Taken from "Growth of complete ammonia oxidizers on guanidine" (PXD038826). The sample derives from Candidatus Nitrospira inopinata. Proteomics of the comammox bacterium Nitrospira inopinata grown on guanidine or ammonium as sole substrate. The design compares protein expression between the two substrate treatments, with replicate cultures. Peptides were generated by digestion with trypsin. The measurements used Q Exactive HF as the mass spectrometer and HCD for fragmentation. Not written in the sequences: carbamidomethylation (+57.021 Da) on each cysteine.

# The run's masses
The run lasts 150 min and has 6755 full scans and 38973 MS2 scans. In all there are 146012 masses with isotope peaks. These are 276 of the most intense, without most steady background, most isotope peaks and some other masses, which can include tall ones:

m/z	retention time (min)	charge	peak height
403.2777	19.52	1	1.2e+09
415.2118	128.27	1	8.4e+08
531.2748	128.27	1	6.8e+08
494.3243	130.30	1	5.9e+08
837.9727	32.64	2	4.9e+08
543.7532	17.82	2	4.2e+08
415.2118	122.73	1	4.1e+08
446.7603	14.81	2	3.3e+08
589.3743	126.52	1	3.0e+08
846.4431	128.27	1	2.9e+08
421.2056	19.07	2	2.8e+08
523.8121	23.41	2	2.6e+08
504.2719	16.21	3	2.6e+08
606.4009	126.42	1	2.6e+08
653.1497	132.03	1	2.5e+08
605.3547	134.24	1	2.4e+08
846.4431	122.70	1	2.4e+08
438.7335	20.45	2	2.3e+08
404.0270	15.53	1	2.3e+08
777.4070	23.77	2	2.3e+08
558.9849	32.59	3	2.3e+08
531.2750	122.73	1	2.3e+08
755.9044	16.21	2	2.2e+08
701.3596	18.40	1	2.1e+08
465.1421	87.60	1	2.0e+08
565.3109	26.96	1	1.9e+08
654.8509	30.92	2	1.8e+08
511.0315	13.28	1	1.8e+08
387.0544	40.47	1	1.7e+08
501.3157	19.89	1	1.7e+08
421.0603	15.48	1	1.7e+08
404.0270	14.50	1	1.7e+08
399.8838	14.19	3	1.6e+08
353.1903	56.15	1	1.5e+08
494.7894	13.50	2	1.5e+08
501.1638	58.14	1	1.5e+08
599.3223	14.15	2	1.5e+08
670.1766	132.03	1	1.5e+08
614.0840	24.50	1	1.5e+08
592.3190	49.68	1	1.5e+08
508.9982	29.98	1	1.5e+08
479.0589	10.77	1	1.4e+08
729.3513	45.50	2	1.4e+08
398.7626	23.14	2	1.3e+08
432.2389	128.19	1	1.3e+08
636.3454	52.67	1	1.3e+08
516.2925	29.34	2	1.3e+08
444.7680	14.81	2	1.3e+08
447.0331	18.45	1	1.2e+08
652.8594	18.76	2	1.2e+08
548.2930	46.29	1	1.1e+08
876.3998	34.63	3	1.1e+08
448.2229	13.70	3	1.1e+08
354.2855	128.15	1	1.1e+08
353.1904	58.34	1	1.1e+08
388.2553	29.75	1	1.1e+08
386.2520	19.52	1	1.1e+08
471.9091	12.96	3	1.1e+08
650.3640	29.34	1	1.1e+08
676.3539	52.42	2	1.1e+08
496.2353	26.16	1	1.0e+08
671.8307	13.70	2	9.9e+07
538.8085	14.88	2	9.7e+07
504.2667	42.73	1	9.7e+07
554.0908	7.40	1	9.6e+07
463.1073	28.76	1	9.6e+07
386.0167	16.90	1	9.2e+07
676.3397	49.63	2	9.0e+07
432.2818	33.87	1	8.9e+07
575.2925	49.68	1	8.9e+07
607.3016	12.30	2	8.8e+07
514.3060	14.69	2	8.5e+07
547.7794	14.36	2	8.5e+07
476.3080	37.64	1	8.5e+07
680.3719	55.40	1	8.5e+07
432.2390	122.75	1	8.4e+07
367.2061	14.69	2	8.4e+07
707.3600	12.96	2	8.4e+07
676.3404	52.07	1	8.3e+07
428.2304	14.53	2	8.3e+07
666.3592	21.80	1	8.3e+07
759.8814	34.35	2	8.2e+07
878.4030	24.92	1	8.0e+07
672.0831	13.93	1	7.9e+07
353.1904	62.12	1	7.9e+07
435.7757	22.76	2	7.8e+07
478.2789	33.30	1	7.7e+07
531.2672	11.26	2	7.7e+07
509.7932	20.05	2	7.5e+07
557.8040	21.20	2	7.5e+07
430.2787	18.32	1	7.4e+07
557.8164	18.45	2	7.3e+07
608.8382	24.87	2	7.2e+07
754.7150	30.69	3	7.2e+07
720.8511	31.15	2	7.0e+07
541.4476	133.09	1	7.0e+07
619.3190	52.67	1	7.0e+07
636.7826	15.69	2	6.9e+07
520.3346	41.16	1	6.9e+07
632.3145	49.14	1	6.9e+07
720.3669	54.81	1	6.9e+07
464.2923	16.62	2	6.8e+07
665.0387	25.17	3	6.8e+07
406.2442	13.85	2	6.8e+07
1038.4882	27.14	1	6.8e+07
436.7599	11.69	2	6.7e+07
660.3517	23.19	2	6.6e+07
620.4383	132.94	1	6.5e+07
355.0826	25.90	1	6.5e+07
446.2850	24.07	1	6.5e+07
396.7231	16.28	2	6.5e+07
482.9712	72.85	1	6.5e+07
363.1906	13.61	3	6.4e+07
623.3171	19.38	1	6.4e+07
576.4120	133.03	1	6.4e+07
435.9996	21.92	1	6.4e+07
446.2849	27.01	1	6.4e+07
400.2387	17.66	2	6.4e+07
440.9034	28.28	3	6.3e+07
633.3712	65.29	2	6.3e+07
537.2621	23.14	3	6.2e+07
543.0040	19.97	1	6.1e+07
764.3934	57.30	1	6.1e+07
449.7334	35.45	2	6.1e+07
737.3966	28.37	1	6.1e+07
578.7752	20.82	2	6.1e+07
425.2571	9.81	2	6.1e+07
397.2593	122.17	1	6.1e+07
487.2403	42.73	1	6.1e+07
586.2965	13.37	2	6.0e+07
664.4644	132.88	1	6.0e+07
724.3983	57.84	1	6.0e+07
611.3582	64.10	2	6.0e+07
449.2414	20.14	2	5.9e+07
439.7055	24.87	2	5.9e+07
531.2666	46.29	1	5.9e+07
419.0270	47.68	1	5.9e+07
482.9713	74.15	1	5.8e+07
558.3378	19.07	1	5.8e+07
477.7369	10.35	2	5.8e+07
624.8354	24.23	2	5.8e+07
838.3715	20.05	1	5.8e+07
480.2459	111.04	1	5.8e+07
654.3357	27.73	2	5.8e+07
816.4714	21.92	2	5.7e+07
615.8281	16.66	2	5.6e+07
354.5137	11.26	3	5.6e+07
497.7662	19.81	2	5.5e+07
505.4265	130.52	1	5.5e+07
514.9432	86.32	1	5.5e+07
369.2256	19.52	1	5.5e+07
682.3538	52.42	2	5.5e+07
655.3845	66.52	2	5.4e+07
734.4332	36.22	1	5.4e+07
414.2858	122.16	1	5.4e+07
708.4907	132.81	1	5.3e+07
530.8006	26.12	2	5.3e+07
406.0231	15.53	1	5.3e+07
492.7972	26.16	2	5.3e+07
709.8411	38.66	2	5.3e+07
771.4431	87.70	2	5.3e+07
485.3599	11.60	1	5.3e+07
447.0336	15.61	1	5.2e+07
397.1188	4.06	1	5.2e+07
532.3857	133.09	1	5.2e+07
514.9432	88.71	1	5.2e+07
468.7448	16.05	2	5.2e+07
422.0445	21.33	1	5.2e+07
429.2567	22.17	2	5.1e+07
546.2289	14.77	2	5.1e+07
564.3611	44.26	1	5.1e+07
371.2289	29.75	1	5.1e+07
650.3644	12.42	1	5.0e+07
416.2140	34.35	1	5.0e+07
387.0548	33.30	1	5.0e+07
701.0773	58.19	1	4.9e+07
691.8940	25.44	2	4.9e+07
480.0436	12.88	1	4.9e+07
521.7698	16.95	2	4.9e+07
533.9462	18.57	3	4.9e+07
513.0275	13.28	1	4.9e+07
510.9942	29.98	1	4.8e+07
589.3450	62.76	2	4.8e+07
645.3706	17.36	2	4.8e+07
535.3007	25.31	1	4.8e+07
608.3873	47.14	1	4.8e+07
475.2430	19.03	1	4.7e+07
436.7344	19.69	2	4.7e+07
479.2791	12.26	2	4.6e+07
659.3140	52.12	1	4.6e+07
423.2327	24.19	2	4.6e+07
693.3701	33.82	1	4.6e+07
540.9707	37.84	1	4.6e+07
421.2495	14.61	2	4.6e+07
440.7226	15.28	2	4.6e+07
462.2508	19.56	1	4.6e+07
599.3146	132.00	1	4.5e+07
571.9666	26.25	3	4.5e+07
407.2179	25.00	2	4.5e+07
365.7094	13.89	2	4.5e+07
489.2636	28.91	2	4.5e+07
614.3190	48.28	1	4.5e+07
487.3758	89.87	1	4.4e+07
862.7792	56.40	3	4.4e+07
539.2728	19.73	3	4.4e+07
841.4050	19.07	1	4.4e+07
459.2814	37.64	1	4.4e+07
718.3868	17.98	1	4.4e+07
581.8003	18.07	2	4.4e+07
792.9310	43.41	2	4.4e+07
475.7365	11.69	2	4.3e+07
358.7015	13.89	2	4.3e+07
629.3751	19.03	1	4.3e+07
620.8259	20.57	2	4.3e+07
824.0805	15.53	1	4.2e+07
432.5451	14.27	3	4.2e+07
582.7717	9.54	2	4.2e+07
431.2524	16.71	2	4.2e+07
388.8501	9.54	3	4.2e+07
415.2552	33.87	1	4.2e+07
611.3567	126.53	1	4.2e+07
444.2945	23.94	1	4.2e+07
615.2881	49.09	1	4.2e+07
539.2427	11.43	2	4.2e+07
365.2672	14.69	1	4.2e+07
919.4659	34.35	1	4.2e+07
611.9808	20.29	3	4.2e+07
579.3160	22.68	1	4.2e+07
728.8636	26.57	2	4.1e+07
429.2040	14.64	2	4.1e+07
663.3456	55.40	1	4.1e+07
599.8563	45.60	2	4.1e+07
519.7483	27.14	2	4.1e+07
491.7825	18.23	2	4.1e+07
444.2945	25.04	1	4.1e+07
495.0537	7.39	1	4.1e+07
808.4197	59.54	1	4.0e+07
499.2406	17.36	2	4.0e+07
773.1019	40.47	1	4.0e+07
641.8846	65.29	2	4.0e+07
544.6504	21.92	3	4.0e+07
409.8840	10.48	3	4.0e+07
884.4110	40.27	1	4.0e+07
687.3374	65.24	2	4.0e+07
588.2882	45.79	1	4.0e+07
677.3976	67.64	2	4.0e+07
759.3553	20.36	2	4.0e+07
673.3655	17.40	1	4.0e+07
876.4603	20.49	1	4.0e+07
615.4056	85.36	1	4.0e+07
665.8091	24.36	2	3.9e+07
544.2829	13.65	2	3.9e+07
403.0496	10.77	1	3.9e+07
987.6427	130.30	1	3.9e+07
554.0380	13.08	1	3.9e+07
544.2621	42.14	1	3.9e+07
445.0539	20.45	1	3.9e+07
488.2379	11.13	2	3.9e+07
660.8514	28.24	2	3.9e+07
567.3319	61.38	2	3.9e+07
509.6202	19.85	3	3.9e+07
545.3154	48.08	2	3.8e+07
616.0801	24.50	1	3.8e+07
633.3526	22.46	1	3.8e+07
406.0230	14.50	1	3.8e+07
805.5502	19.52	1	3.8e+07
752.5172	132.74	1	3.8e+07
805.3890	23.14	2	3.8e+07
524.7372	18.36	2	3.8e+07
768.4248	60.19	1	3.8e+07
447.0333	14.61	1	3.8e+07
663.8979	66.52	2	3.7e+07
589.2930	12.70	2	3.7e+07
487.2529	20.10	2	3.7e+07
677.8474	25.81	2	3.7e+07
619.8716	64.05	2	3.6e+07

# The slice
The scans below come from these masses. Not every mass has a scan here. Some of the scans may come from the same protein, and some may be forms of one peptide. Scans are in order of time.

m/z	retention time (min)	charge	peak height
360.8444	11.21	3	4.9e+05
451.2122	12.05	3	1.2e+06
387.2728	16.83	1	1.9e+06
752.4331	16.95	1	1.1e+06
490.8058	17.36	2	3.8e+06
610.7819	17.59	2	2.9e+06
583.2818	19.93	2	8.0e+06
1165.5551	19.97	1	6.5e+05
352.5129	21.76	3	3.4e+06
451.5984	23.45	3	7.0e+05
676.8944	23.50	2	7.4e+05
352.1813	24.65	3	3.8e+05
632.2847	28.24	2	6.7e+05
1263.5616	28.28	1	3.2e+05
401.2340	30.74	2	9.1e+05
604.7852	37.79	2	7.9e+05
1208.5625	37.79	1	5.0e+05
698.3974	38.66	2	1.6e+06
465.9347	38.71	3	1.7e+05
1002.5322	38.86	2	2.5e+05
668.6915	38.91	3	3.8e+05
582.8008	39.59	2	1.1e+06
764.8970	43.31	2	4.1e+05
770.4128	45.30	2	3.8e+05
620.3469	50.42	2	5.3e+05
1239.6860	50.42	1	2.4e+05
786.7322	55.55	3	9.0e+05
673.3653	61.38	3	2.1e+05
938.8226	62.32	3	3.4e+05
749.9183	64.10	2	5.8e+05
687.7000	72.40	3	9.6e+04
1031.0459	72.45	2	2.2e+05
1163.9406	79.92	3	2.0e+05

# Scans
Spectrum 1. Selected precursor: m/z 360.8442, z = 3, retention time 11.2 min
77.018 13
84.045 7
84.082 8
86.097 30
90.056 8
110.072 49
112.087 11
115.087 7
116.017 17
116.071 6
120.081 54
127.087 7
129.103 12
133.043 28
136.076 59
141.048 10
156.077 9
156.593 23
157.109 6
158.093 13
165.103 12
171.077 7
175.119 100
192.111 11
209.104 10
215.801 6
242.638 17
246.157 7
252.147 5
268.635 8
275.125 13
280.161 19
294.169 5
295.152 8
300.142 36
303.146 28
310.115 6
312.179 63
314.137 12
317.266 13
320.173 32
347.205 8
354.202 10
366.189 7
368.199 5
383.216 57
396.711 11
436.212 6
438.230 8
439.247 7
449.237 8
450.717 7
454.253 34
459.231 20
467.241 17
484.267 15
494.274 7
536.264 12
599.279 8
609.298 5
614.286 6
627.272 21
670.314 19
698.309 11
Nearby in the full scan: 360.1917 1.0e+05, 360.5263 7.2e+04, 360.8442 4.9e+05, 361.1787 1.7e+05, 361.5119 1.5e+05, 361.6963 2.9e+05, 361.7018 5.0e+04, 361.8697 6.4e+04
Fragment assignments: 175.119 y1+ +R, 312.179 y2+ +H, 156.593 y2++, 383.216 y3+ +A, 192.111 y3++, 454.253 y4+ +A, 614.286 y5+ +C, 459.231 y7++ +RF, 320.173 b2+ +YR, 467.241 b3+ +F, 627.272 b4+ +C, 314.137 b4++, 698.309 b5+ +A, 157.109 y1-H2O+, 158.093 y1-NH3+, 294.169 y2-H2O+, 295.152 y2-NH3+, 366.189 y3-NH3+, 450.717 y7-NH3++, 303.146 b2-NH3+, 439.247 a3+, 599.279 a4+, 670.314 a5+, 209.104 AH internal, 110.072 Imm-H, 112.087 Imm-R-NH3, 120.081 Imm-F, 133.043 Imm-C(cam), 136.076 Imm-Y
Peptide call: YRFCAAHR (confidence 99%)
From: 6-carboxy-5,6,7,8-tetrahydropterin synthase (pts, A0A0S4KS13, Candidatus Nitrospira)

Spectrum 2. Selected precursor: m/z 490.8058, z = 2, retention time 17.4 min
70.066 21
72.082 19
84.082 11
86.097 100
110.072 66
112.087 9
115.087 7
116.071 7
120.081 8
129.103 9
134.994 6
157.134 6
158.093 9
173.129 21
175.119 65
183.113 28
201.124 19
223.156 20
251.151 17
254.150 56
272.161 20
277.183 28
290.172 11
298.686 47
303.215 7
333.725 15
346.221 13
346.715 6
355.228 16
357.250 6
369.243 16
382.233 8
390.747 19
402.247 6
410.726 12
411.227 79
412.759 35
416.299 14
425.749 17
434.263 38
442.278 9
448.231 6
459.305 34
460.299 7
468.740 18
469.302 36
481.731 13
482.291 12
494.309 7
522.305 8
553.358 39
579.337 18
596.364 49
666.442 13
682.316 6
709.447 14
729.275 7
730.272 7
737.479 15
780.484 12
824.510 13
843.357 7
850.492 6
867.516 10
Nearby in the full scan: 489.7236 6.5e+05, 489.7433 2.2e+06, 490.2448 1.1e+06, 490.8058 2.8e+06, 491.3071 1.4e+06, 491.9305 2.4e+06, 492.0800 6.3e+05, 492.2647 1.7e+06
Fragment assignments: 175.119 y1+ +R, 346.221 y2+ +K(+43.01), 459.305 y3+ +I, 596.364 y4+ +H, 298.686 y4++, 709.447 y5+ +L, 355.228 y5++, 780.484 y6+ +A, 390.747 y6++, 867.516 y7+ +S, 434.263 y7++, 201.124 b2+ +LS, 272.161 b3+ +A, 522.305 b5+ +LH, 158.093 y1-NH3+, 442.278 y3-NH3+, 579.337 y4-NH3+, 290.172 y4-NH3++, 346.715 y5-NH3++, 382.233 y6-NH3++, 850.492 y7-NH3+, 425.749 y7-NH3++, 183.113 b2-H2O+, 254.150 b3-H2O+, 173.129 a2+, 494.309 a5+, 482.291 parent-NH3++, 223.156 LH-CO internal, 251.151 LH internal, 86.097 Imm-L/I, 110.072 Imm-H, 112.087 Imm-R-NH3
Peptide call: LSALHIK(+43.01)R (confidence 85%)
From: Uncharacterized oxidoreductase YrpG (yrpG, A0A0S4KXN7, Candidatus Nitrospira)

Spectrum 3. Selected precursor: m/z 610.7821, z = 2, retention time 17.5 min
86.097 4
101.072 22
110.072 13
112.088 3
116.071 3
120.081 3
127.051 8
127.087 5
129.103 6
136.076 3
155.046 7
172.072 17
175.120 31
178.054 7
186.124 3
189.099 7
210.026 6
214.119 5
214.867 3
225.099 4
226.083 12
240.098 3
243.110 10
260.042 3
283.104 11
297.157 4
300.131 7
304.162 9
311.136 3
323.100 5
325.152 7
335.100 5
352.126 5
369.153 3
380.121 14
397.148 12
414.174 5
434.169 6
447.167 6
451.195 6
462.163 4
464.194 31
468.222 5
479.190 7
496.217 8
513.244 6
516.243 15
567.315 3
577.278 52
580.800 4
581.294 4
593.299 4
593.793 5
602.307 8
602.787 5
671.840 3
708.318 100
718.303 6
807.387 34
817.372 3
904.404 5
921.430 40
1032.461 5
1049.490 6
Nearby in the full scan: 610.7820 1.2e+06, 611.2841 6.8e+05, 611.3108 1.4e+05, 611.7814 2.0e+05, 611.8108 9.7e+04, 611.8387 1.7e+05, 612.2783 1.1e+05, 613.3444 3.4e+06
Fragment assignments: 175.120 y1+ +R, 304.162 y2+ +E, 464.194 y3+ +C, 577.278 y4+ +L, 708.318 y5+ +M, 807.387 y6+ +V, 921.430 y7+ +N, 1049.490 y8+ +Q, 172.072 b2+ +GN, 300.131 b3+ +Q, 414.174 b4+ +N, 513.244 b5+ +V, 447.167 y3-NH3+, 904.404 y7-NH3+, 1032.461 y8-NH3+, 516.243 y8-H2O++, 155.046 b2-NH3+, 283.104 b3-NH3+, 397.148 b4-NH3+, 496.217 b5-NH3+, 186.124 NV-CO internal, 214.119 NV internal, 243.110 NQ internal, 86.097 Imm-L/I, 101.072 Imm-Q, 112.088 Imm-R-NH3
Peptide call: GNQNVMLCER (confidence 99%)
From: Phospho-2-dehydro-3-deoxyheptonate aldolase (aroF, A0A0S4KUY1, Candidatus Nitrospira)

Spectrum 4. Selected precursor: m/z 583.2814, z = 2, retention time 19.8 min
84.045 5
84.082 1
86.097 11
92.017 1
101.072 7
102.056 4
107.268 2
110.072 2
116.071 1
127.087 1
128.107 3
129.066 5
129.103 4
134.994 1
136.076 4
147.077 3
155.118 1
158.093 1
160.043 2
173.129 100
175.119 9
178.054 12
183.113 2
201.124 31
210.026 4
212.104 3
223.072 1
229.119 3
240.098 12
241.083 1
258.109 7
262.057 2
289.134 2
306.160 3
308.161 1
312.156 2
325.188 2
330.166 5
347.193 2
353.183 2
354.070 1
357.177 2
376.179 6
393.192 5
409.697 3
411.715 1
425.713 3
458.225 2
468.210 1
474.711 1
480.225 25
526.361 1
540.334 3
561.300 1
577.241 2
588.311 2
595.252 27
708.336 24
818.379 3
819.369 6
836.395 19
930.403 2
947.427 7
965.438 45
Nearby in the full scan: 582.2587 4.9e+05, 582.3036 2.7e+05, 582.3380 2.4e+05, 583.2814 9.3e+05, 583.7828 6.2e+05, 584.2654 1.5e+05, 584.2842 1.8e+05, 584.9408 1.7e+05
Fragment assignments: 175.119 y1+ +R, 306.160 y2+ +M, 393.192 y3+ +S, 480.225 y4+ +S, 595.252 y5+ +D, 708.336 y6+ +L, 836.395 y7+ +Q, 965.438 y8+ +E, 201.124 b2+ +TV, 330.166 b3+ +E, 458.225 b4+ +Q, 158.093 y1-NH3+, 289.134 y2-NH3+, 577.241 y5-H2O+, 818.379 y7-H2O+, 819.369 y7-NH3+, 409.697 y7-H2O++, 947.427 y8-H2O+, 474.711 y8-NH3++, 183.113 b2-H2O+, 312.156 b3-H2O+, 173.129 a2+, 229.119 VE internal, 240.098 EQ-H2O internal, 258.109 EQ internal, 357.177 VEQ internal, 84.045 Imm-E-H2O, 86.097 Imm-L/I, 101.072 Imm-Q, 102.056 Imm-E
Peptide call: TVEQLDSSMR (confidence 99%)
From: Uncharacterized oxidoreductase YrpG (yrpG, A0A0S4KXN7, Candidatus Nitrospira)

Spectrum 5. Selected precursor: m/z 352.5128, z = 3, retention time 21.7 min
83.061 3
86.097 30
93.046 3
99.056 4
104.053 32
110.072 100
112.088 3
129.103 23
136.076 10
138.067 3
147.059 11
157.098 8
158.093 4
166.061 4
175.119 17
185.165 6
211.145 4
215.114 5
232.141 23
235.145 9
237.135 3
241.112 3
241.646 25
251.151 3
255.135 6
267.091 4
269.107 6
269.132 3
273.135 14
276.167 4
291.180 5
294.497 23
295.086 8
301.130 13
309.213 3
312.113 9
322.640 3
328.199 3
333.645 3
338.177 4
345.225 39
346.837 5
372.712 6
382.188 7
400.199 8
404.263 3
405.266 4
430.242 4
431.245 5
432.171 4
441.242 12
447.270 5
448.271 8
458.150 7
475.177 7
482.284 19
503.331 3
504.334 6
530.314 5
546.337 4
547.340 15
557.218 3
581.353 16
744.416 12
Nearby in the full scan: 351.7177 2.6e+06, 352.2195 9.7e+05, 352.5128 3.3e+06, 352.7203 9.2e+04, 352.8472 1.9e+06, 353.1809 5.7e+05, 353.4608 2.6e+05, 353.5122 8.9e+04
Fragment assignments: 175.119 y1+ +R, 232.141 y2+ +G, 345.225 y3+ +L, 482.284 y4+ +H, 241.646 y4++, 581.353 y5+ +V, 291.180 y5++, 744.416 y6+ +Y, 372.712 y6++, 441.242 y7++ +H, 294.497 y7+++, 312.113 b2+ +(+43.01)-MH, 475.177 b3+ +Y, 158.093 y1-NH3+, 215.114 y2-NH3+, 328.199 y3-NH3+, 147.059 a1+, 346.837 parent-NH3+++, 237.135 VH internal, 251.151 HL internal, 273.135 HY-CO internal, 301.130 HY internal, 400.199 HYV internal, 86.097 Imm-L/I, 104.053 Imm-M, 110.072 Imm-H, 112.088 Imm-R-NH3, 136.076 Imm-Y
Peptide call: (+43.01)-MHYVHLGR (confidence 90%)
From: Uncharacterized oxidoreductase YrpG (yrpG, A0A0S4KXN7, Candidatus Nitrospira)

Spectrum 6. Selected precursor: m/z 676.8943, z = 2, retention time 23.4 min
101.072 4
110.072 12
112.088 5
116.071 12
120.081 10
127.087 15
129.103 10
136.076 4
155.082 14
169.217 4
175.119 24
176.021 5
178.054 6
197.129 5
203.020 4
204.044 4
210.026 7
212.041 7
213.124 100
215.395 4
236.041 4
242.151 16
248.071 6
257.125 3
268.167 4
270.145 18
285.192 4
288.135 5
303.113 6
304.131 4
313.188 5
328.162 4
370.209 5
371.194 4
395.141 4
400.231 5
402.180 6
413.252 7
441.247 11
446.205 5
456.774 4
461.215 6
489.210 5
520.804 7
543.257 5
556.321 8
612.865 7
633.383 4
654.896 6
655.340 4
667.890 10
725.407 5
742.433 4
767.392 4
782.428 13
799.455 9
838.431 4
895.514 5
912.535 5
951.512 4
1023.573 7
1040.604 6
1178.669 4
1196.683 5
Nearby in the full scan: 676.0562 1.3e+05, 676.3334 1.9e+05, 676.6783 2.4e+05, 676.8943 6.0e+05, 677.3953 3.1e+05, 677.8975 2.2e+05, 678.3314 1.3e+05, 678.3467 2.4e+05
Fragment assignments: 175.119 y1+ +R, 742.433 y7+, 799.455 y8+ +G, 400.231 y8++, 912.535 y9+ +L, 456.774 y9++, 1040.604 y11+ +GA, 520.804 y11++, 556.321 y12++ +A, 612.865 y13++ +L, 242.151 b3+ +GAL, 313.188 b4+ +A, 370.209 b5+ +G, 441.247 b6+ +A, 1178.669 b14+, 725.407 y7-NH3+, 782.428 y8-NH3+, 895.514 y9-NH3+, 1023.573 y11-NH3+, 101.072 a2+, 285.192 a4+, 413.252 a6+, 667.890 parent-H2O++, 268.167 LGP internal, 112.088 Imm-R-NH3
Peptide call: GALAGALGPVTGGRR (confidence 99%)
From: Uncharacterized oxidoreductase YrpG (yrpG, A0A0S4KXN7, Candidatus Nitrospira)

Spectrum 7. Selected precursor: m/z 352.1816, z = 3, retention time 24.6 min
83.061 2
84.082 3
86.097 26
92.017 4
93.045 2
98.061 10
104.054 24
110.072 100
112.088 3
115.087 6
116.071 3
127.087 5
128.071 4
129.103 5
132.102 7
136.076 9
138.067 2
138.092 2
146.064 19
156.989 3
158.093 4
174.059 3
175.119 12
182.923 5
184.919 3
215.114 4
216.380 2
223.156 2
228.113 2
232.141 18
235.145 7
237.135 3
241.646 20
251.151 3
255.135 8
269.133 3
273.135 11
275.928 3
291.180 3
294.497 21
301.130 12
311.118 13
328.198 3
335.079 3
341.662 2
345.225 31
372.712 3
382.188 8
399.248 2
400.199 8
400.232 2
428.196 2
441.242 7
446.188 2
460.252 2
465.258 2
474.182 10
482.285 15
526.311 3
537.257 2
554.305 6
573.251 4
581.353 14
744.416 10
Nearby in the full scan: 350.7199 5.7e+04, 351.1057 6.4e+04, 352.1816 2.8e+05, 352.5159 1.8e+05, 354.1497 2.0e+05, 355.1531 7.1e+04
Compared with scan 5, the neutral mass is about 0.99 Da lighter. Recurring here: scan 5's y4+, y4++, y5+, y5++, y6+, y6++, y7++ and y7+++. Shifted by that mass: scan 5's b2+ to 311.118, b3+ to 474.182.
Fragment assignments: 175.119 y1+ +R, 232.141 y2+ +G, 345.225 y3+ +L, 482.285 y4+ +H, 241.646 y4++, 581.353 y5+ +V, 291.180 y5++, 744.416 y6+ +Y, 372.712 y6++, 441.242 y7++ +H, 294.497 y7+++, 174.059 b1+ +(+42.01)-M, 311.118 b2+ +H, 474.182 b3+ +Y, 573.251 b4+ +V, 158.093 y1-NH3+, 215.114 y2-NH3+, 328.198 y3-NH3+, 465.258 y4-NH3+, 146.064 a1+, 446.188 a3+, 223.156 HL-CO internal, 237.135 VH internal, 251.151 HL internal, 273.135 HY-CO internal, 301.130 HY internal, 400.199 HYV internal, 537.257 HYVH internal, 86.097 Imm-L/I, 104.054 Imm-M, 110.072 Imm-H, 112.088 Imm-R-NH3, 136.076 Imm-Y
Peptide call: (+42.01)-MHYVHLGR (confidence 99%)
From: Uncharacterized oxidoreductase YrpG (yrpG, A0A0S4KXN7, Candidatus Nitrospira)

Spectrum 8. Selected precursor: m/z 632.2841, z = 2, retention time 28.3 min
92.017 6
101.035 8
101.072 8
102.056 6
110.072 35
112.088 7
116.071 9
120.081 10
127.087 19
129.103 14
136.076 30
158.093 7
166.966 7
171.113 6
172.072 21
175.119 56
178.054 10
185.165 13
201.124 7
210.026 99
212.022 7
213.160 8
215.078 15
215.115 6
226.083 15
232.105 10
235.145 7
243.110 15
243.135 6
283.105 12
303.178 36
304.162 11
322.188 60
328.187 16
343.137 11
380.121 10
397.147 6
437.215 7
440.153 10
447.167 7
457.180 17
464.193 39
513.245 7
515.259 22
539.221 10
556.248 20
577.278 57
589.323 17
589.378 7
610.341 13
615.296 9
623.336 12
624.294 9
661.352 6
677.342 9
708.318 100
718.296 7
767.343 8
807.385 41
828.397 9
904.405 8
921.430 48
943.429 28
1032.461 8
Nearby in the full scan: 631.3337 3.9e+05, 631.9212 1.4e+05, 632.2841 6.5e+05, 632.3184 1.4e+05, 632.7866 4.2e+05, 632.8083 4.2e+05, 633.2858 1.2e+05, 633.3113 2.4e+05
Compared with scan 3, this peptide measures about 43.00 Da heavier. Recurring here: scan 3's y1+, y2+, y3+, y4+, y5+, y6+ and y7+. Shifted by that mass: that scan's b2+ to 215.078, b3+ to 343.137, b4+ to 457.180, b5+ to 556.248.
Fragment assignments: 175.119 y1+ +R, 304.162 y2+ +E, 464.193 y3+ +C, 577.278 y4+ +L, 708.318 y5+ +M, 807.385 y6+ +V, 921.430 y7+ +N, 101.035 b1+ +(+43.01)-G, 215.078 b2+ +N, 343.137 b3+ +Q, 457.180 b4+ +N, 556.248 b5+ +V, 158.093 y1-NH3+, 447.167 y3-NH3+, 904.405 y7-NH3+, 1032.461 y8-NH3+, 440.153 b4-NH3+, 539.221 b5-NH3+, 215.115 NQ-CO internal, 243.110 NQ internal, 101.072 Imm-Q, 102.056 Imm-E, 112.088 Imm-R-NH3
Peptide call: (+43.01)-GNQNVMLCER (confidence 85%)
From: Phospho-2-dehydro-3-deoxyheptonate aldolase (aroF, A0A0S4KUY1, Candidatus Nitrospira)

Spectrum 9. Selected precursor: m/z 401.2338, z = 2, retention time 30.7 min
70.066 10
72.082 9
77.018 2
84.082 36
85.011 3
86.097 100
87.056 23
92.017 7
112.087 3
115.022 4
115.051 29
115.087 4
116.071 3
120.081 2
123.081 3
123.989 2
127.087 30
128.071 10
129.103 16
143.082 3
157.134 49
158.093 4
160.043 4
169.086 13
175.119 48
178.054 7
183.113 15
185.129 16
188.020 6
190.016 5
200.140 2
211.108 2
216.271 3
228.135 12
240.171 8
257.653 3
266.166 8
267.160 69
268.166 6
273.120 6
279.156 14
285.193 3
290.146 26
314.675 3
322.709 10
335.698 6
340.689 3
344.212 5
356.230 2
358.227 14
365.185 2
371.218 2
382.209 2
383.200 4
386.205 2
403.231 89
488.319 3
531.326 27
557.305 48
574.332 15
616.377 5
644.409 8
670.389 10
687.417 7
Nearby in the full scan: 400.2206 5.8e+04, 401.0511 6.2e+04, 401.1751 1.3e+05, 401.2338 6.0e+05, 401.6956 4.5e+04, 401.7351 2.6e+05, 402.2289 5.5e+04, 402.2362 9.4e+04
Fragment assignments: 175.119 y1+ +R, 616.377 y5+, 687.417 y6+ +A, 344.212 y6++, 670.389 y6-NH3+, 335.698 y6-NH3++, 382.209 b4-H2O+, 87.056 a1+, 158.093 a2+, 86.097 Imm-L/I, 112.087 Imm-R-NH3
Peptide call: NATLNLR (confidence 40%); or (+43.01)-AAGASILR (confidence 20%)
From: Putative Peptidase M16 (NITINOP_1496, A0A0S4KQ42, Candidatus Nitrospira), if the peptide is right

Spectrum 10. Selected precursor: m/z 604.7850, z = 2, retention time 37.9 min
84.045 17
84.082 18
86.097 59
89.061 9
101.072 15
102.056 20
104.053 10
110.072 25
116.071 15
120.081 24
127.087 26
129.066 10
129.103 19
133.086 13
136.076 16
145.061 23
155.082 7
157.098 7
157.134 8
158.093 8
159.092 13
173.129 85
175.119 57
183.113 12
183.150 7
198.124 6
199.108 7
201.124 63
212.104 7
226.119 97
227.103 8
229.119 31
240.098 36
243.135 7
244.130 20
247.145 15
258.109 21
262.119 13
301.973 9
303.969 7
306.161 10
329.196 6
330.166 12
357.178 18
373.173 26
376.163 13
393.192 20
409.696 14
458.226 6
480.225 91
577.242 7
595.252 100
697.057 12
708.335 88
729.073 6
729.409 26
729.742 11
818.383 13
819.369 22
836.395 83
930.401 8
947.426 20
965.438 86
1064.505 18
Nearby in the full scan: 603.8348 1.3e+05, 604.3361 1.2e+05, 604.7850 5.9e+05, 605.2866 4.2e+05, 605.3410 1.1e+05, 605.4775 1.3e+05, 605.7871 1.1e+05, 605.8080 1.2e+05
Relative to scan 4, this peptide measures about 43.01 Da heavier. The peaks in common include scan 4's y1+, y2+, y3+, y4+, y5+, y6+, y7+ and y8+. Shifted by that mass: that scan's b2+ to 244.130, b3+ to 373.173.
Fragment assignments: 175.119 y1+ +R, 306.161 y2+ +M, 393.192 y3+ +S, 480.225 y4+ +S, 595.252 y5+ +D, 708.335 y6+ +L, 836.395 y7+ +Q, 965.438 y8+ +E, 1064.505 y9+ +V, 145.061 b1+ +(+43.01)-T, 244.130 b2+ +V, 373.173 b3+ +E, 158.093 y1-NH3+, 376.163 y3-NH3+, 577.242 y5-H2O+, 818.383 y7-H2O+, 819.369 y7-NH3+, 409.696 y7-H2O++, 947.426 y8-H2O+, 226.119 b2-H2O+, 201.124 VE-CO internal, 229.119 VE internal, 240.098 EQ-H2O internal, 258.109 EQ internal, 357.178 VEQ internal, 84.045 Imm-E-H2O, 86.097 Imm-L/I, 101.072 Imm-Q, 102.056 Imm-E, 104.053 Imm-M
Peptide call: (+43.01)-TVEQLDSSMR (confidence 90%)
From: Uncharacterized oxidoreductase YrpG (yrpG, A0A0S4KXN7, Candidatus Nitrospira)

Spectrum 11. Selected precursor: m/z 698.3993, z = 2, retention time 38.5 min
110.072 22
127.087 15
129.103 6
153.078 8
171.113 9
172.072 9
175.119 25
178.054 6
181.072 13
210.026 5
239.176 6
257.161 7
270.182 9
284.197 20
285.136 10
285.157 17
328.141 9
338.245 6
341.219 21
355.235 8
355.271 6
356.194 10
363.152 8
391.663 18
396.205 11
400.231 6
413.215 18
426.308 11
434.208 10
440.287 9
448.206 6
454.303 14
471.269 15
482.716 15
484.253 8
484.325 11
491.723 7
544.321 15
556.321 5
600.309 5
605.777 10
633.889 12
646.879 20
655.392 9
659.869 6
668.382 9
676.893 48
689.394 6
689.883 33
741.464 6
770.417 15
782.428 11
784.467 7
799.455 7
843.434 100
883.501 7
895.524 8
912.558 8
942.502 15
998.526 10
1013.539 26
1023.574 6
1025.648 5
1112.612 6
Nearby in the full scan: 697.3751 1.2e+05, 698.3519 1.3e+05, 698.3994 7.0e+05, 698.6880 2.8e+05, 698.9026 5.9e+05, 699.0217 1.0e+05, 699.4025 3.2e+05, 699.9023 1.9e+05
Relative to scan 6, this peptide measures about 43.01 Da heavier. Shared peaks include scan 6's y1+, y8+, y8++ and y12++. Moved by the same mass: that scan's b3+ to 285.157, b4+ to 356.194, b5+ to 413.215, b6+ to 484.253.
Fragment assignments: 175.119 y1+ +R, 799.455 y8+, 400.231 y8++, 556.321 y12++, 172.072 b2+ +(+43.01)-GA, 285.157 b3+ +L, 356.194 b4+ +A, 413.215 b5+ +G, 484.253 b6+ +A, 782.428 y8-NH3+, 1023.574 y11-NH3+, 257.161 a3+, 689.394 parent-H2O++, 689.883 parent-NH3++
Peptide call: (+43.01)-GALAGALGPVTGGRR (confidence 90%)
From: Uncharacterized oxidoreductase YrpG (yrpG, A0A0S4KXN7, Candidatus Nitrospira)

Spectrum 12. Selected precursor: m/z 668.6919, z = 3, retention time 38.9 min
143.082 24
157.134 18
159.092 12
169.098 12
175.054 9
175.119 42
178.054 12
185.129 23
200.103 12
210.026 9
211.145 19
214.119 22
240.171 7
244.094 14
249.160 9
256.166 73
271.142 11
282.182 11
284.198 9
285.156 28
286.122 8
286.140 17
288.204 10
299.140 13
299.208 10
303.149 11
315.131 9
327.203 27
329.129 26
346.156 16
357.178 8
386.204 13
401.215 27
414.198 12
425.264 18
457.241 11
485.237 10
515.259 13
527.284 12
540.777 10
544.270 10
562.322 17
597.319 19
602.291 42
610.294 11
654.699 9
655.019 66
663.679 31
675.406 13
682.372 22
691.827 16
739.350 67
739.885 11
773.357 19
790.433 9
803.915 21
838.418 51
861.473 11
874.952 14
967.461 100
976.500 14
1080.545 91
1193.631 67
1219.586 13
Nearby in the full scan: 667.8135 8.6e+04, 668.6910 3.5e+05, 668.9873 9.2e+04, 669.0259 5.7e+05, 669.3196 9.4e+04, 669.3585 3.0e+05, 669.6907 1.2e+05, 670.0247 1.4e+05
Fragment assignments: 175.119 y1+ +R, 401.215 y3+ +PE, 515.259 y4+ +N, 602.291 y5+ +S, 739.350 y6+ +H, 838.418 y7+ +V, 967.461 y8+ +E, 1080.545 y9+ +I, 540.777 y9++, 1193.631 y10+ +L, 597.319 y10++, 682.372 y12++ +GL, 739.885 y13++ +D, 803.915 y15++ +GA, 874.952 y17++ +AA, 143.082 b2+ +AA, 256.166 b3+ +I, 327.203 b4+ +A, 299.208 a4+, 157.134 AI-CO internal, 185.129 AI internal, 200.103 AAG internal, 244.094 GAD internal, 271.142 AAGA internal, 284.198 GLL internal, 286.140 DGL internal, 315.131 AGAD internal, 357.178 ADGL internal
Peptide call: AAIAAGADGLLIEVHSNPER (confidence 99%)
From: Phospho-2-dehydro-3-deoxyheptonate aldolase (aroF, A0A0S4KUY1, Candidatus Nitrospira)

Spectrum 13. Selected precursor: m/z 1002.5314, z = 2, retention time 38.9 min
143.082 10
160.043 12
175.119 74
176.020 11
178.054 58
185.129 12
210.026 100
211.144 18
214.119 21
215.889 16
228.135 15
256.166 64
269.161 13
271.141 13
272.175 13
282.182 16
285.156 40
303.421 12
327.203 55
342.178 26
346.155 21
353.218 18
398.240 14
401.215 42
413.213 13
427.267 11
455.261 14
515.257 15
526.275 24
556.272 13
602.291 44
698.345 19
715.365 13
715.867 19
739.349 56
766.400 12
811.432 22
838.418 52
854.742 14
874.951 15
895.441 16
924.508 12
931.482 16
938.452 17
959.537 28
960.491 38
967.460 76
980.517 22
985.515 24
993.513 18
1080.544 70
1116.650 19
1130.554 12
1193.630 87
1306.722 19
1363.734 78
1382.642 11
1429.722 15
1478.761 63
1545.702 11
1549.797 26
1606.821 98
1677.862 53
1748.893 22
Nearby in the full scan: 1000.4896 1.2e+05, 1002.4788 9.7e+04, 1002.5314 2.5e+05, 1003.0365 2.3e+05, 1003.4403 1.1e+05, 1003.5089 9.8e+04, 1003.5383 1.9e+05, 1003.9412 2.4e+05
The same neutral mass as scan 12, at another charge and at about the same time. Recurring here: scan 12's y4+, y5+, y6+, y7+, y8+, y9+, y10+ and y17++.
Fragment assignments: 175.119 y1+ +R, 401.215 y3+ +PE, 515.257 y4+ +N, 602.291 y5+ +S, 739.349 y6+ +H, 838.418 y7+ +V, 967.460 y8+ +E, 1080.544 y9+ +I, 1193.630 y10+ +L, 1306.722 y11+ +L, 1363.734 y12+ +G, 1478.761 y13+ +D, 1549.797 y14+ +A, 1606.821 y15+ +G, 1677.862 y16+ +A, 1748.893 y17+ +A, 874.951 y17++, 143.082 b2+ +AA, 256.166 b3+ +I, 327.203 b4+ +A, 398.240 b5+ +A, 455.261 b6+ +G, 698.345 b9+ +ADG, 811.432 b10+ +L, 924.508 b11+ +L, 766.400 y14-H2O++, 427.267 a6+, 185.129 AI internal, 271.141 AAGA internal
Peptide call: AAIAAGADGLLIEVHSNPER (confidence 99%)
From: Phospho-2-dehydro-3-deoxyheptonate aldolase (aroF, A0A0S4KUY1, Candidatus Nitrospira)

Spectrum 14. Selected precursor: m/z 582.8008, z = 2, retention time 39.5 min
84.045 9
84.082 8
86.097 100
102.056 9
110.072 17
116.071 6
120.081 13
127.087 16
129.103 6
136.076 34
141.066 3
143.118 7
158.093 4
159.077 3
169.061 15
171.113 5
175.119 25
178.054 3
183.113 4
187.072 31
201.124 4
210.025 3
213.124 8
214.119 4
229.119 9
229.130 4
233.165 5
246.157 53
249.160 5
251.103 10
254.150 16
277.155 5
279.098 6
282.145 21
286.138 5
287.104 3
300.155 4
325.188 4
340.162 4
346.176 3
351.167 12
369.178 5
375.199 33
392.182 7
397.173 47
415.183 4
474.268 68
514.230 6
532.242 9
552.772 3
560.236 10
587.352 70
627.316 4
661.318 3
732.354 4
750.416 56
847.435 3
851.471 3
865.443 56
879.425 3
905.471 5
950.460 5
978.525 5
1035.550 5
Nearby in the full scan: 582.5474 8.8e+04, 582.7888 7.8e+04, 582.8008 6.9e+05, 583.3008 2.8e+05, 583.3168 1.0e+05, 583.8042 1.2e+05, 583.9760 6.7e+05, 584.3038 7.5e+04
Fragment assignments: 175.119 y1+ +R, 246.157 y2+ +A, 375.199 y3+ +E, 474.268 y4+ +V, 587.352 y5+ +L, 750.416 y6+ +Y, 865.443 y7+ +D, 978.525 y8+ +L, 1035.550 y9+ +G, 187.072 b2+ +EG, 300.155 b3+ +L, 415.183 b4+ +D, 158.093 y1-NH3+, 229.130 y2-NH3+, 847.435 y7-H2O+, 169.061 b2-H2O+, 282.145 b3-H2O+, 397.173 b4-H2O+, 560.236 b5-H2O+, 102.056 a1+, 159.077 a2+, 143.118 GL-CO internal, 171.113 GL internal, 201.124 LD-CO internal, 229.119 LD internal, 249.160 YL-CO internal, 251.103 DY-CO internal, 277.155 YL internal, 279.098 DY internal, 286.138 GLD internal, 392.182 LDY internal, 84.045 Imm-E-H2O, 86.097 Imm-L/I, 136.076 Imm-Y
Peptide call: EGLDYLVEAR (confidence 99%)
From: Phospho-2-dehydro-3-deoxyheptonate aldolase (aroF, A0A0S4KUY1, Candidatus Nitrospira)

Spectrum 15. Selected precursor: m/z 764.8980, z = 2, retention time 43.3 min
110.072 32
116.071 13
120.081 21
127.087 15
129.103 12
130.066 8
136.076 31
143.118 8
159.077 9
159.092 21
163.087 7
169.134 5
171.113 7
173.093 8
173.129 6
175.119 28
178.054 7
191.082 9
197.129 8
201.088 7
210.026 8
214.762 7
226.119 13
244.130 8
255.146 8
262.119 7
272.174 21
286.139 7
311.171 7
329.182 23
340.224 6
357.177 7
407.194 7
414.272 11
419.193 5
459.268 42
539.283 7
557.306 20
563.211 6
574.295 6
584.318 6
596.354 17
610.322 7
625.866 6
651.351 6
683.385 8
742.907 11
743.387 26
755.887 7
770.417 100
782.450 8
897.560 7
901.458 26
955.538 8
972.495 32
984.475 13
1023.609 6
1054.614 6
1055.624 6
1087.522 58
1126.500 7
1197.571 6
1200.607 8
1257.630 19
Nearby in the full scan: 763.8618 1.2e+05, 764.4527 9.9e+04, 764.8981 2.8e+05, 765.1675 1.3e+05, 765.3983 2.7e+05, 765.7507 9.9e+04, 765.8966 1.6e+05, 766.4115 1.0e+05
Fragment assignments: 175.119 y1+ +R, 459.268 y5+, 574.295 y6+ +D, 770.417 y8+ +PV, 901.458 y9+ +M, 972.495 y10+ +A, 1087.522 y11+ +D, 1200.607 y12+ +I, 1257.630 y13+ +G, 159.077 b2+ +TG, 329.182 b4+ +LG, 311.171 b4-H2O+, 539.283 b6-H2O+, 610.322 b7-H2O+, 755.887 parent-H2O++, 143.118 GL-CO internal, 169.134 PV-CO internal, 171.113 GL internal, 197.129 PV internal, 286.139 GID internal, 357.177 GIDA internal
Peptide call: TGLGIDAMPVDAGVGR (confidence 99%)
From: Kynurenine formamidase (NITINOP_0666, A0A0S4KQL9, Candidatus Nitrospira)

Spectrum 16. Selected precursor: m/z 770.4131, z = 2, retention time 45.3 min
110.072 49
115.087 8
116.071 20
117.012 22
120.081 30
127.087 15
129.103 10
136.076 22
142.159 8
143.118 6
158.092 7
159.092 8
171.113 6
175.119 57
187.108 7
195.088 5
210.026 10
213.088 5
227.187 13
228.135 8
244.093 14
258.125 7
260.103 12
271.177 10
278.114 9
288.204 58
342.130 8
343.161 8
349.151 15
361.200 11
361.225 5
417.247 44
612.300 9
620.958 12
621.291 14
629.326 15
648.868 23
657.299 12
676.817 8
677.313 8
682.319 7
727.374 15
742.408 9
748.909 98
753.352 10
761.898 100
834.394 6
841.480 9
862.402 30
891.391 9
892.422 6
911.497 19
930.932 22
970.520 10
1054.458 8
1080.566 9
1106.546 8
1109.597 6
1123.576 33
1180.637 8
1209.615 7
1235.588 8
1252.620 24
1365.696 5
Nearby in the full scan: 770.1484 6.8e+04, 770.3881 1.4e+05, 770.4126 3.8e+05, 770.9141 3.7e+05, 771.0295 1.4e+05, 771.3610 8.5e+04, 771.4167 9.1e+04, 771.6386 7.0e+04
Fragment assignments: 175.119 y1+ +R, 288.204 y2+ +L, 417.247 y3+ +E, 629.326 y5+ +PD, 742.408 y6+ +L, 841.480 y7+ +V, 970.520 y8+ +E, 648.868 y11++ +VAR, 244.093 b2+ +(+43.01)-AE, 343.161 b3+ +V, 911.497 b8+, 1123.576 b10+ +PD, 1252.620 b11+ +E, 1365.696 b12+ +L, 158.092 y1-NH3+, 271.177 y2-NH3+, 612.300 y5-NH3+, 1109.597 y9-NH3+, 1180.637 y10-NH3+, 682.319 b6-NH3+, 1106.546 b10-NH3+, 1235.588 b11-NH3+, 761.898 parent-NH3++, 143.118 VA-CO internal, 171.113 VA internal, 213.088 PD internal, 342.130 PDE internal
Peptide call: (+43.01)-AEVAREVLPDELR (confidence 85%)
From: uroporphyrinogen-III C-methyltransferase (hemD, A0A0S4KY78, Candidatus Nitrospira)

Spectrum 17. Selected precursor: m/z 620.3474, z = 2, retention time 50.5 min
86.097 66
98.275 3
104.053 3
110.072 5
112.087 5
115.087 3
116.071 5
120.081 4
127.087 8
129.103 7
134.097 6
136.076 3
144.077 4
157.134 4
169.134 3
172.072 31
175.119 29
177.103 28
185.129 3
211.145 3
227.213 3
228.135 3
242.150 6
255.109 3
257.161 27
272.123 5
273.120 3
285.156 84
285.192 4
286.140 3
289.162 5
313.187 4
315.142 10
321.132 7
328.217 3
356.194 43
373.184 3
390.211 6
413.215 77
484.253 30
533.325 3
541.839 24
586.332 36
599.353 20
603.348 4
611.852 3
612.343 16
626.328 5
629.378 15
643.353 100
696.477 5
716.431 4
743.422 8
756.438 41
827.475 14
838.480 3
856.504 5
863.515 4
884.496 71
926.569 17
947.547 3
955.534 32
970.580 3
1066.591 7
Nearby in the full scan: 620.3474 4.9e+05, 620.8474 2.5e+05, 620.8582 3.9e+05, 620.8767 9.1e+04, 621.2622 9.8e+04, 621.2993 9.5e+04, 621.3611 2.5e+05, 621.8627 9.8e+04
Against scan 11, the neutral mass is about 156.10 Da lighter. The peaks in common include scan 11's b2+, b3+, b4+, b5+, b6+ and y1+. Shifted by that mass: that scan's y8+ to 643.353 (y7+ here).
Fragment assignments: 175.119 y1+ +R, 289.162 y3+ +GG, 390.211 y4+ +T, 586.332 y6+ +PV, 643.353 y7+ +G, 756.438 y8+ +L, 827.475 y9+ +A, 884.496 y10+ +G, 955.534 y11+ +A, 172.072 b2+ +(+43.01)-GA, 285.156 b3+ +L, 356.194 b4+ +A, 413.215 b5+ +G, 484.253 b6+ +A, 373.184 y4-NH3+, 626.328 y7-NH3+, 144.077 a2+, 257.161 a3+, 157.134 AL-CO internal, 185.129 AL internal, 242.150 LAG internal, 313.187 ALAG internal, 86.097 Imm-L/I, 112.087 Imm-R-NH3
Peptide call: (+43.01)-GALAGALGPVTGGR (confidence 90%)
From: Uncharacterized oxidoreductase YrpG (yrpG, A0A0S4KXN7, Candidatus Nitrospira)

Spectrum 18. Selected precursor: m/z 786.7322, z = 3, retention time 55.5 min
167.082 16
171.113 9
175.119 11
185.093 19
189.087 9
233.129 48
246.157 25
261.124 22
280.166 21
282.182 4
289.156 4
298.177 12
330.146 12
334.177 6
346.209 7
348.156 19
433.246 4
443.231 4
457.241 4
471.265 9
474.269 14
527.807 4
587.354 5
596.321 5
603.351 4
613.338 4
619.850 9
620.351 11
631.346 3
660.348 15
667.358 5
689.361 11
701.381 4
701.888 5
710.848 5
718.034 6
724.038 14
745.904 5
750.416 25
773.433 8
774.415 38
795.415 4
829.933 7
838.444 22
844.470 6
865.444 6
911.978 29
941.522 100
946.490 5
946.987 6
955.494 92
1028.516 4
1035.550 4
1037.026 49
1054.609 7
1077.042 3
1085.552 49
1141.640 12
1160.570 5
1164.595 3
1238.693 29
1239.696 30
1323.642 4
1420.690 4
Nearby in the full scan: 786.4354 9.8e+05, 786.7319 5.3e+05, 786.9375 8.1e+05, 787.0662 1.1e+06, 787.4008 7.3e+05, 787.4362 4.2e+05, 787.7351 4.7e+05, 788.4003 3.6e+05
Against scan 14, this peptide measures about 1193.59 Da heavier. Shared peaks include scan 14's y1+, y2+, y4+, y5+, y6+, y7+ and y9+.
Fragment assignments: 175.119 y1+ +R, 246.157 y2+ +A, 474.269 y4+ +VE, 587.354 y5+ +L, 750.416 y6+ +Y, 865.444 y7+ +D, 1035.550 y9+ +GL, 1164.595 y10+ +E, 689.361 y12++ +GR, 745.904 y13++ +L, 774.415 y14++ +G, 838.444 y15++ +Q, 911.978 y16++ +F, 955.494 y17++ +S, 1037.026 y18++ +Y, 1085.552 y19++ +P, 724.038 y19+++, 189.087 b2+ +TS, 1323.642 b12+, 457.241 y4-NH3+, 829.933 y15-NH3++, 946.490 y17-H2O++, 946.987 y17-NH3++, 1028.516 y18-NH3++, 1077.042 y19-NH3++, 167.082 SP-H2O internal, 171.113 GL internal, 185.093 SP internal, 233.129 PY-CO internal, 261.124 PY internal, 330.146 SPY-H2O internal, 348.156 SPY internal
Peptide call: TSPYSFQGLGREGLDYLVEAR (confidence 99%)
From: Phospho-2-dehydro-3-deoxyheptonate aldolase (aroF, A0A0S4KUY1, Candidatus Nitrospira)

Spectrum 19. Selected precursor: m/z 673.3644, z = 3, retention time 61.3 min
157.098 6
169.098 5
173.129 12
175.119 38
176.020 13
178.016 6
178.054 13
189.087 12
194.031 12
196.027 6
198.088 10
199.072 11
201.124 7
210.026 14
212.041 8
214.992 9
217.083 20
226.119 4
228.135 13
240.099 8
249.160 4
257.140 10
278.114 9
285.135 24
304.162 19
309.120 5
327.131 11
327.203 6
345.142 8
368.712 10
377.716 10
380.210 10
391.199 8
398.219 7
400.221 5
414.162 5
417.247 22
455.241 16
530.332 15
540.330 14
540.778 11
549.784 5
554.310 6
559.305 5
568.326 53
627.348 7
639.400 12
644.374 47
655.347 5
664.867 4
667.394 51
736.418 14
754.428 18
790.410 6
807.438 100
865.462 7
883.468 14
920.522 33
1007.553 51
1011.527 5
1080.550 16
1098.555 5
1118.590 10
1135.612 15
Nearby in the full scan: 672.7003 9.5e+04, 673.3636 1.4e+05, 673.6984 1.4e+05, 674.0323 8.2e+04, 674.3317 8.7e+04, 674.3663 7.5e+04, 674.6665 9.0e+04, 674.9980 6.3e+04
Fragment assignments: 175.119 y1+ +R, 304.162 y2+ +E, 417.247 y3+ +L, 530.332 y4+ +L, 644.374 y5+ +N, 807.438 y6+ +Y, 920.522 y7+ +L, 1007.553 y8+ +S, 1135.612 y9+ +Q, 285.135 b2+ +HF, 398.219 b3+ +L, 455.241 b4+ +G, 568.326 b5+ +L, 667.394 b6+ +V, 754.428 b7+ +S, 377.716 b7++, 883.468 b8+ +E, 1011.527 b9+ +Q, 1098.555 b10+ +S, 549.784 b10++, 400.221 y3-NH3+, 627.348 y5-NH3+, 790.410 y6-NH3+, 1118.590 y9-NH3+, 559.305 y9-H2O++, 380.210 b3-H2O+, 736.418 b7-H2O+, 368.712 b7-H2O++, 865.462 b8-H2O+, 1080.550 b10-H2O+, 540.778 b10-H2O++, 257.140 a2+, 540.330 a5+, 639.400 a6+, 173.129 SL-CO internal, 189.087 SE-CO internal, 199.072 SE-H2O internal, 201.124 SL internal, 217.083 SE internal, 228.135 NL internal, 278.114 YN internal, 327.131 SEQ-H2O internal, 345.142 SEQ internal, 391.199 LYN internal
Peptide call: HFLGLVSEQSLYNLLER (confidence 99%)
From: Uncharacterized oxidoreductase YrpG (yrpG, A0A0S4KXN7, Candidatus Nitrospira)

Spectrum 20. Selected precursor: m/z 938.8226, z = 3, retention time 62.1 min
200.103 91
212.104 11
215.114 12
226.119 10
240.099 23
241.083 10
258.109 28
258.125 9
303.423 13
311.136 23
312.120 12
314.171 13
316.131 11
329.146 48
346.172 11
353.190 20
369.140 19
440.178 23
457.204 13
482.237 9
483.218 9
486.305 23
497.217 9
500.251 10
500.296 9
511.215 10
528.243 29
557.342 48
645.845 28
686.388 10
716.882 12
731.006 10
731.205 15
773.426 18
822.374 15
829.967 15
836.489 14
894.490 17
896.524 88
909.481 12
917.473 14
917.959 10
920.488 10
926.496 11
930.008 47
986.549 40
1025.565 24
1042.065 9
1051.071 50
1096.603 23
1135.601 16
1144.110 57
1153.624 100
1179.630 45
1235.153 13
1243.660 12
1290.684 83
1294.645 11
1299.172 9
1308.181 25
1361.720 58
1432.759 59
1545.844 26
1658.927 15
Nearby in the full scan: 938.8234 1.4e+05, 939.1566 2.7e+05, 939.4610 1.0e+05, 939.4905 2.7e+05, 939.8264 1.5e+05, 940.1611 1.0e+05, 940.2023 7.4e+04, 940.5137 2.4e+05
Fragment assignments: 486.305 y4+, 557.342 y5+ +A, 686.388 y6+ +E, 896.524 y8+ +PI, 1025.565 y9+ +E, 1096.603 y10+ +A, 1153.624 y11+ +G, 1290.684 y12+ +H, 645.845 y12++, 1361.720 y13+ +A, 1432.759 y14+ +A, 716.882 y14++, 1545.844 y15+ +L, 773.426 y15++, 1658.927 y16+ +L, 829.967 y16++, 894.490 y17++ +E, 930.008 y18++ +A, 986.549 y19++ +L, 1051.071 y20++ +E, 1144.110 y21++ +W, 1179.630 y22++ +A, 1243.660 y23++ +Q, 1308.181 y24++ +E, 200.103 b2+ +AQ, 329.146 b3+ +E, 457.204 b4+ +Q, 528.243 b5+ +A, 1042.065 y20-H2O++, 1235.153 y23-NH3++, 1299.172 y24-H2O++, 311.136 b3-H2O+, 312.120 b3-NH3+, 440.178 b4-NH3+, 511.215 b5-NH3+, 500.251 a5+, 240.099 QE-H2O internal, 258.109 QE internal, 258.125 AW internal, 314.171 ELA internal, 316.131 WE internal
Peptide call: AQEQAWELAELLAAHGAEPIEAPTIR (confidence 99%)
From: uroporphyrinogen-III C-methyltransferase (hemD, A0A0S4KY78, Candidatus Nitrospira)

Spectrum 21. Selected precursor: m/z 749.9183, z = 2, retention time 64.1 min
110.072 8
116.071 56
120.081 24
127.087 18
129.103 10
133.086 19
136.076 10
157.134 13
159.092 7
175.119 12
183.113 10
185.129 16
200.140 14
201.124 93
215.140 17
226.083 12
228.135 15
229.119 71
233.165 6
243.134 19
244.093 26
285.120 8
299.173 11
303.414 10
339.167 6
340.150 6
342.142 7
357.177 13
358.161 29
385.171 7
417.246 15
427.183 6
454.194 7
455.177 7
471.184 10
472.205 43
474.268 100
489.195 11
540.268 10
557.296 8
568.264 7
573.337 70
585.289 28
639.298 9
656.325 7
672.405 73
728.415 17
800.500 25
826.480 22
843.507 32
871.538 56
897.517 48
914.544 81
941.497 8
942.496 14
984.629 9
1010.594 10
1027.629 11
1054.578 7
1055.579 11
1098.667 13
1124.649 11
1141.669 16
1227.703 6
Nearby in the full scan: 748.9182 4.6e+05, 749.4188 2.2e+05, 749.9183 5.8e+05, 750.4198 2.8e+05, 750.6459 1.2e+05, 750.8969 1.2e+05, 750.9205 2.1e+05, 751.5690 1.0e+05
Fragment assignments: 417.246 y3+ +REL, 474.268 y4+ +G, 573.337 y5+ +V, 672.405 y6+ +V, 843.507 y7+ +K(+43.01), 914.544 y8+ +A, 1027.629 y9+ +I, 1141.669 y10+ +N, 229.119 b2+ +DL, 358.161 b3+ +E, 472.205 b4+ +N, 585.289 b5+ +I, 656.325 b6+ +A, 243.134 y2-H2O+, 826.480 y7-NH3+, 897.517 y8-NH3+, 1010.594 y9-NH3+, 1124.649 y10-NH3+, 340.150 b3-H2O+, 454.194 b4-H2O+, 455.177 b4-NH3+, 568.264 b5-NH3+, 639.298 b6-NH3+, 201.124 a2+, 557.296 a5+, 157.134 IA-CO internal, 185.129 IA internal, 200.140 NI-CO internal, 226.083 EN-H2O internal, 228.135 NI internal, 244.093 EN internal, 299.173 NIA internal, 339.167 LEN-H2O internal, 357.177 LEN internal
Peptide call: DLENIAK(+43.01)VVGREL (confidence 90%)
From: Phospho-2-dehydro-3-deoxyheptonate aldolase (aroF, A0A0S4KUY1, Candidatus Nitrospira)

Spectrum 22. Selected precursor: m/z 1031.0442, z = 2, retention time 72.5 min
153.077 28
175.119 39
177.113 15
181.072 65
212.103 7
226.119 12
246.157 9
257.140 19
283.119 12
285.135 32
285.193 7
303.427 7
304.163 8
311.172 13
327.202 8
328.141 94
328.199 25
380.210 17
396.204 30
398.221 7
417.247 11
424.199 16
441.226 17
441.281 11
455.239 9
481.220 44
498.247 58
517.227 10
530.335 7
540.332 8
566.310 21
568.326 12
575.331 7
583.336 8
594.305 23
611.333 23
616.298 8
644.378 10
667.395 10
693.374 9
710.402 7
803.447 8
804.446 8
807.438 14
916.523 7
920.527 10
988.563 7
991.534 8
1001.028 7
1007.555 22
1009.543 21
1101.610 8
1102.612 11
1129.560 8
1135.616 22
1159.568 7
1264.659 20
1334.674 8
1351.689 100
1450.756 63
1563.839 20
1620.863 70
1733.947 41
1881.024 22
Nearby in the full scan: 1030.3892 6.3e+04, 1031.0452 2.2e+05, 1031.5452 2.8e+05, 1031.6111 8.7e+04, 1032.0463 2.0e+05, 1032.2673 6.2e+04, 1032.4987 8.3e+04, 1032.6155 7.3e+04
Against scan 19, the neutral mass is about 43.00 Da heavier. Recurring here: that scan's y2+, y3+, y4+, y5+, y6+, y7+, y8+ and y9+. Shifted by that mass: scan 19's b2+ to 328.141, b3+ to 441.226, b4+ to 498.247, b5+ to 611.333, b6+ to 710.402.
Fragment assignments: 175.119 y1+ +R, 304.163 y2+ +E, 417.247 y3+ +L, 530.335 y4+ +L, 644.378 y5+ +N, 807.438 y6+ +Y, 920.527 y7+ +L, 1007.555 y8+ +S, 1135.616 y9+ +Q, 1264.659 y10+ +E, 1351.689 y11+ +S, 1450.756 y12+ +V, 1563.839 y13+ +L, 1620.863 y14+ +G, 1733.947 y15+ +L, 1881.024 y16+ +F, 181.072 b1+ +(+43.01)-H, 328.141 b2+ +F, 441.226 b3+ +L, 498.247 b4+ +G, 611.333 b5+ +L, 710.402 b6+ +V, 1334.674 y11-NH3+, 153.077 a1+, 583.336 a5+
Peptide call: (+43.01)-HFLGLVSEQSLYNLLER (confidence 90%)
From: Uncharacterized oxidoreductase YrpG (yrpG, A0A0S4KXN7, Candidatus Nitrospira)

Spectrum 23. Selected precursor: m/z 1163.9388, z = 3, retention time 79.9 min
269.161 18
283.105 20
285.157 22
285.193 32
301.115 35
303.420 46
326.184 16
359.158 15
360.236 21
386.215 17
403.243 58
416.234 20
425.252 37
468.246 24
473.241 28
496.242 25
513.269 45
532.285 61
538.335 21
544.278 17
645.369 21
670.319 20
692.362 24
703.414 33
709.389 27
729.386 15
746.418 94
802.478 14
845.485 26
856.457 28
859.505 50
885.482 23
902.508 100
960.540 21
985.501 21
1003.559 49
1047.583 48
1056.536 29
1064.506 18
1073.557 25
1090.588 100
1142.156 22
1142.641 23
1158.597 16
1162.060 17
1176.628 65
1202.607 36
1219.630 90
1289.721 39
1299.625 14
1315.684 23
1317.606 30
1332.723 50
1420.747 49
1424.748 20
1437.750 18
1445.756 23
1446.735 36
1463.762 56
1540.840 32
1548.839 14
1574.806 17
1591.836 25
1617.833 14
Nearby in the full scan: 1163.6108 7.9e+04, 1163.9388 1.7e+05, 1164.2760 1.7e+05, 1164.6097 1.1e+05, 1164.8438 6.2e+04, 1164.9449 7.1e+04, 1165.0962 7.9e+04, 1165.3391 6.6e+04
Fragment assignments: -
Peptide call: not identified

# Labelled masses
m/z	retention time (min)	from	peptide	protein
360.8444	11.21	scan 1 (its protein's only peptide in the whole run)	YRFCAAHR	pts (rests on one peptide)
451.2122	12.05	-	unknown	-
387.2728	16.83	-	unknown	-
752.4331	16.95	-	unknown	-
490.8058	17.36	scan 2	LSALHIK(+43.01)R	yrpG
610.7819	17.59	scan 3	GNQNVMLCER	aroF
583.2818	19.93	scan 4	TVEQLDSSMR	yrpG
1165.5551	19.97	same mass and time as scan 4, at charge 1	TVEQLDSSMR	yrpG
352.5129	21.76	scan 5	(+43.01)-MHYVHLGR	yrpG
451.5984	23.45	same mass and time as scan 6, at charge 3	GALAGALGPVTGGRR	yrpG
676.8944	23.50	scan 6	GALAGALGPVTGGRR	yrpG
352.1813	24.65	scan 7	(+42.01)-MHYVHLGR	yrpG
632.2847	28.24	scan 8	(+43.01)-GNQNVMLCER	aroF
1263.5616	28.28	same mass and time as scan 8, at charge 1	(+43.01)-GNQNVMLCER	aroF
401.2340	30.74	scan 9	NATLNLR (only a guess)	Putative Peptidase M16 (A0A0S4KQ42), if the peptide is right
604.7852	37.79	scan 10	(+43.01)-TVEQLDSSMR	yrpG
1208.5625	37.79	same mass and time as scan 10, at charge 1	(+43.01)-TVEQLDSSMR	yrpG
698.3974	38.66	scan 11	(+43.01)-GALAGALGPVTGGRR	yrpG
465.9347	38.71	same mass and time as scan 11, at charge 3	(+43.01)-GALAGALGPVTGGRR	yrpG
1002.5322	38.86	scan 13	AAIAAGADGLLIEVHSNPER	aroF
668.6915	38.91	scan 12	AAIAAGADGLLIEVHSNPER	aroF
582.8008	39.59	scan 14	EGLDYLVEAR	aroF
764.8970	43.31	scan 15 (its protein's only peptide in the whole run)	TGLGIDAMPVDAGVGR	Kynurenine formamidase (A0A0S4KQL9) (rests on one peptide)
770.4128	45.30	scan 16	(+43.01)-AEVAREVLPDELR	hemD
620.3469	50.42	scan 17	(+43.01)-GALAGALGPVTGGR	yrpG
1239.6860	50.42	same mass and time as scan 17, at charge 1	(+43.01)-GALAGALGPVTGGR	yrpG
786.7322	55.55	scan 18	TSPYSFQGLGREGLDYLVEAR	aroF
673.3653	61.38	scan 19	HFLGLVSEQSLYNLLER	yrpG
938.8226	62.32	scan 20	AQEQAWELAELLAAHGAEPIEAPTIR	hemD
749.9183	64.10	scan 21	DLENIAK(+43.01)VVGREL	aroF
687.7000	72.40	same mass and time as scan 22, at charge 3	(+43.01)-HFLGLVSEQSLYNLLER	yrpG
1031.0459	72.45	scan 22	(+43.01)-HFLGLVSEQSLYNLLER	yrpG
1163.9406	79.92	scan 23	unknown	-

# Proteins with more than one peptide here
- Scans 2, 4, 5, 6, 7, 10, 11, 17, 19 and 22: 6 peptides of Uncharacterized oxidoreductase YrpG (yrpG, A0A0S4KXN7, Candidatus Nitrospira). These scans cover residues 1-8, 99-106, 174-190, 216-230 and 283-292 of its 323 residues.
- Scans 3, 8, 12, 13, 14, 18 and 21: 5 peptides of Phospho-2-dehydro-3-deoxyheptonate aldolase (aroF, A0A0S4KUY1, Candidatus Nitrospira). These scans cover residues 134-154, 228-237, 286-305 and 325-337 of its 337 residues.
- Scans 16 and 20: 2 peptides of uroporphyrinogen-III C-methyltransferase (hemD, A0A0S4KY78, Candidatus Nitrospira). These scans cover residues 266-291 and 393-405 of its 526 residues.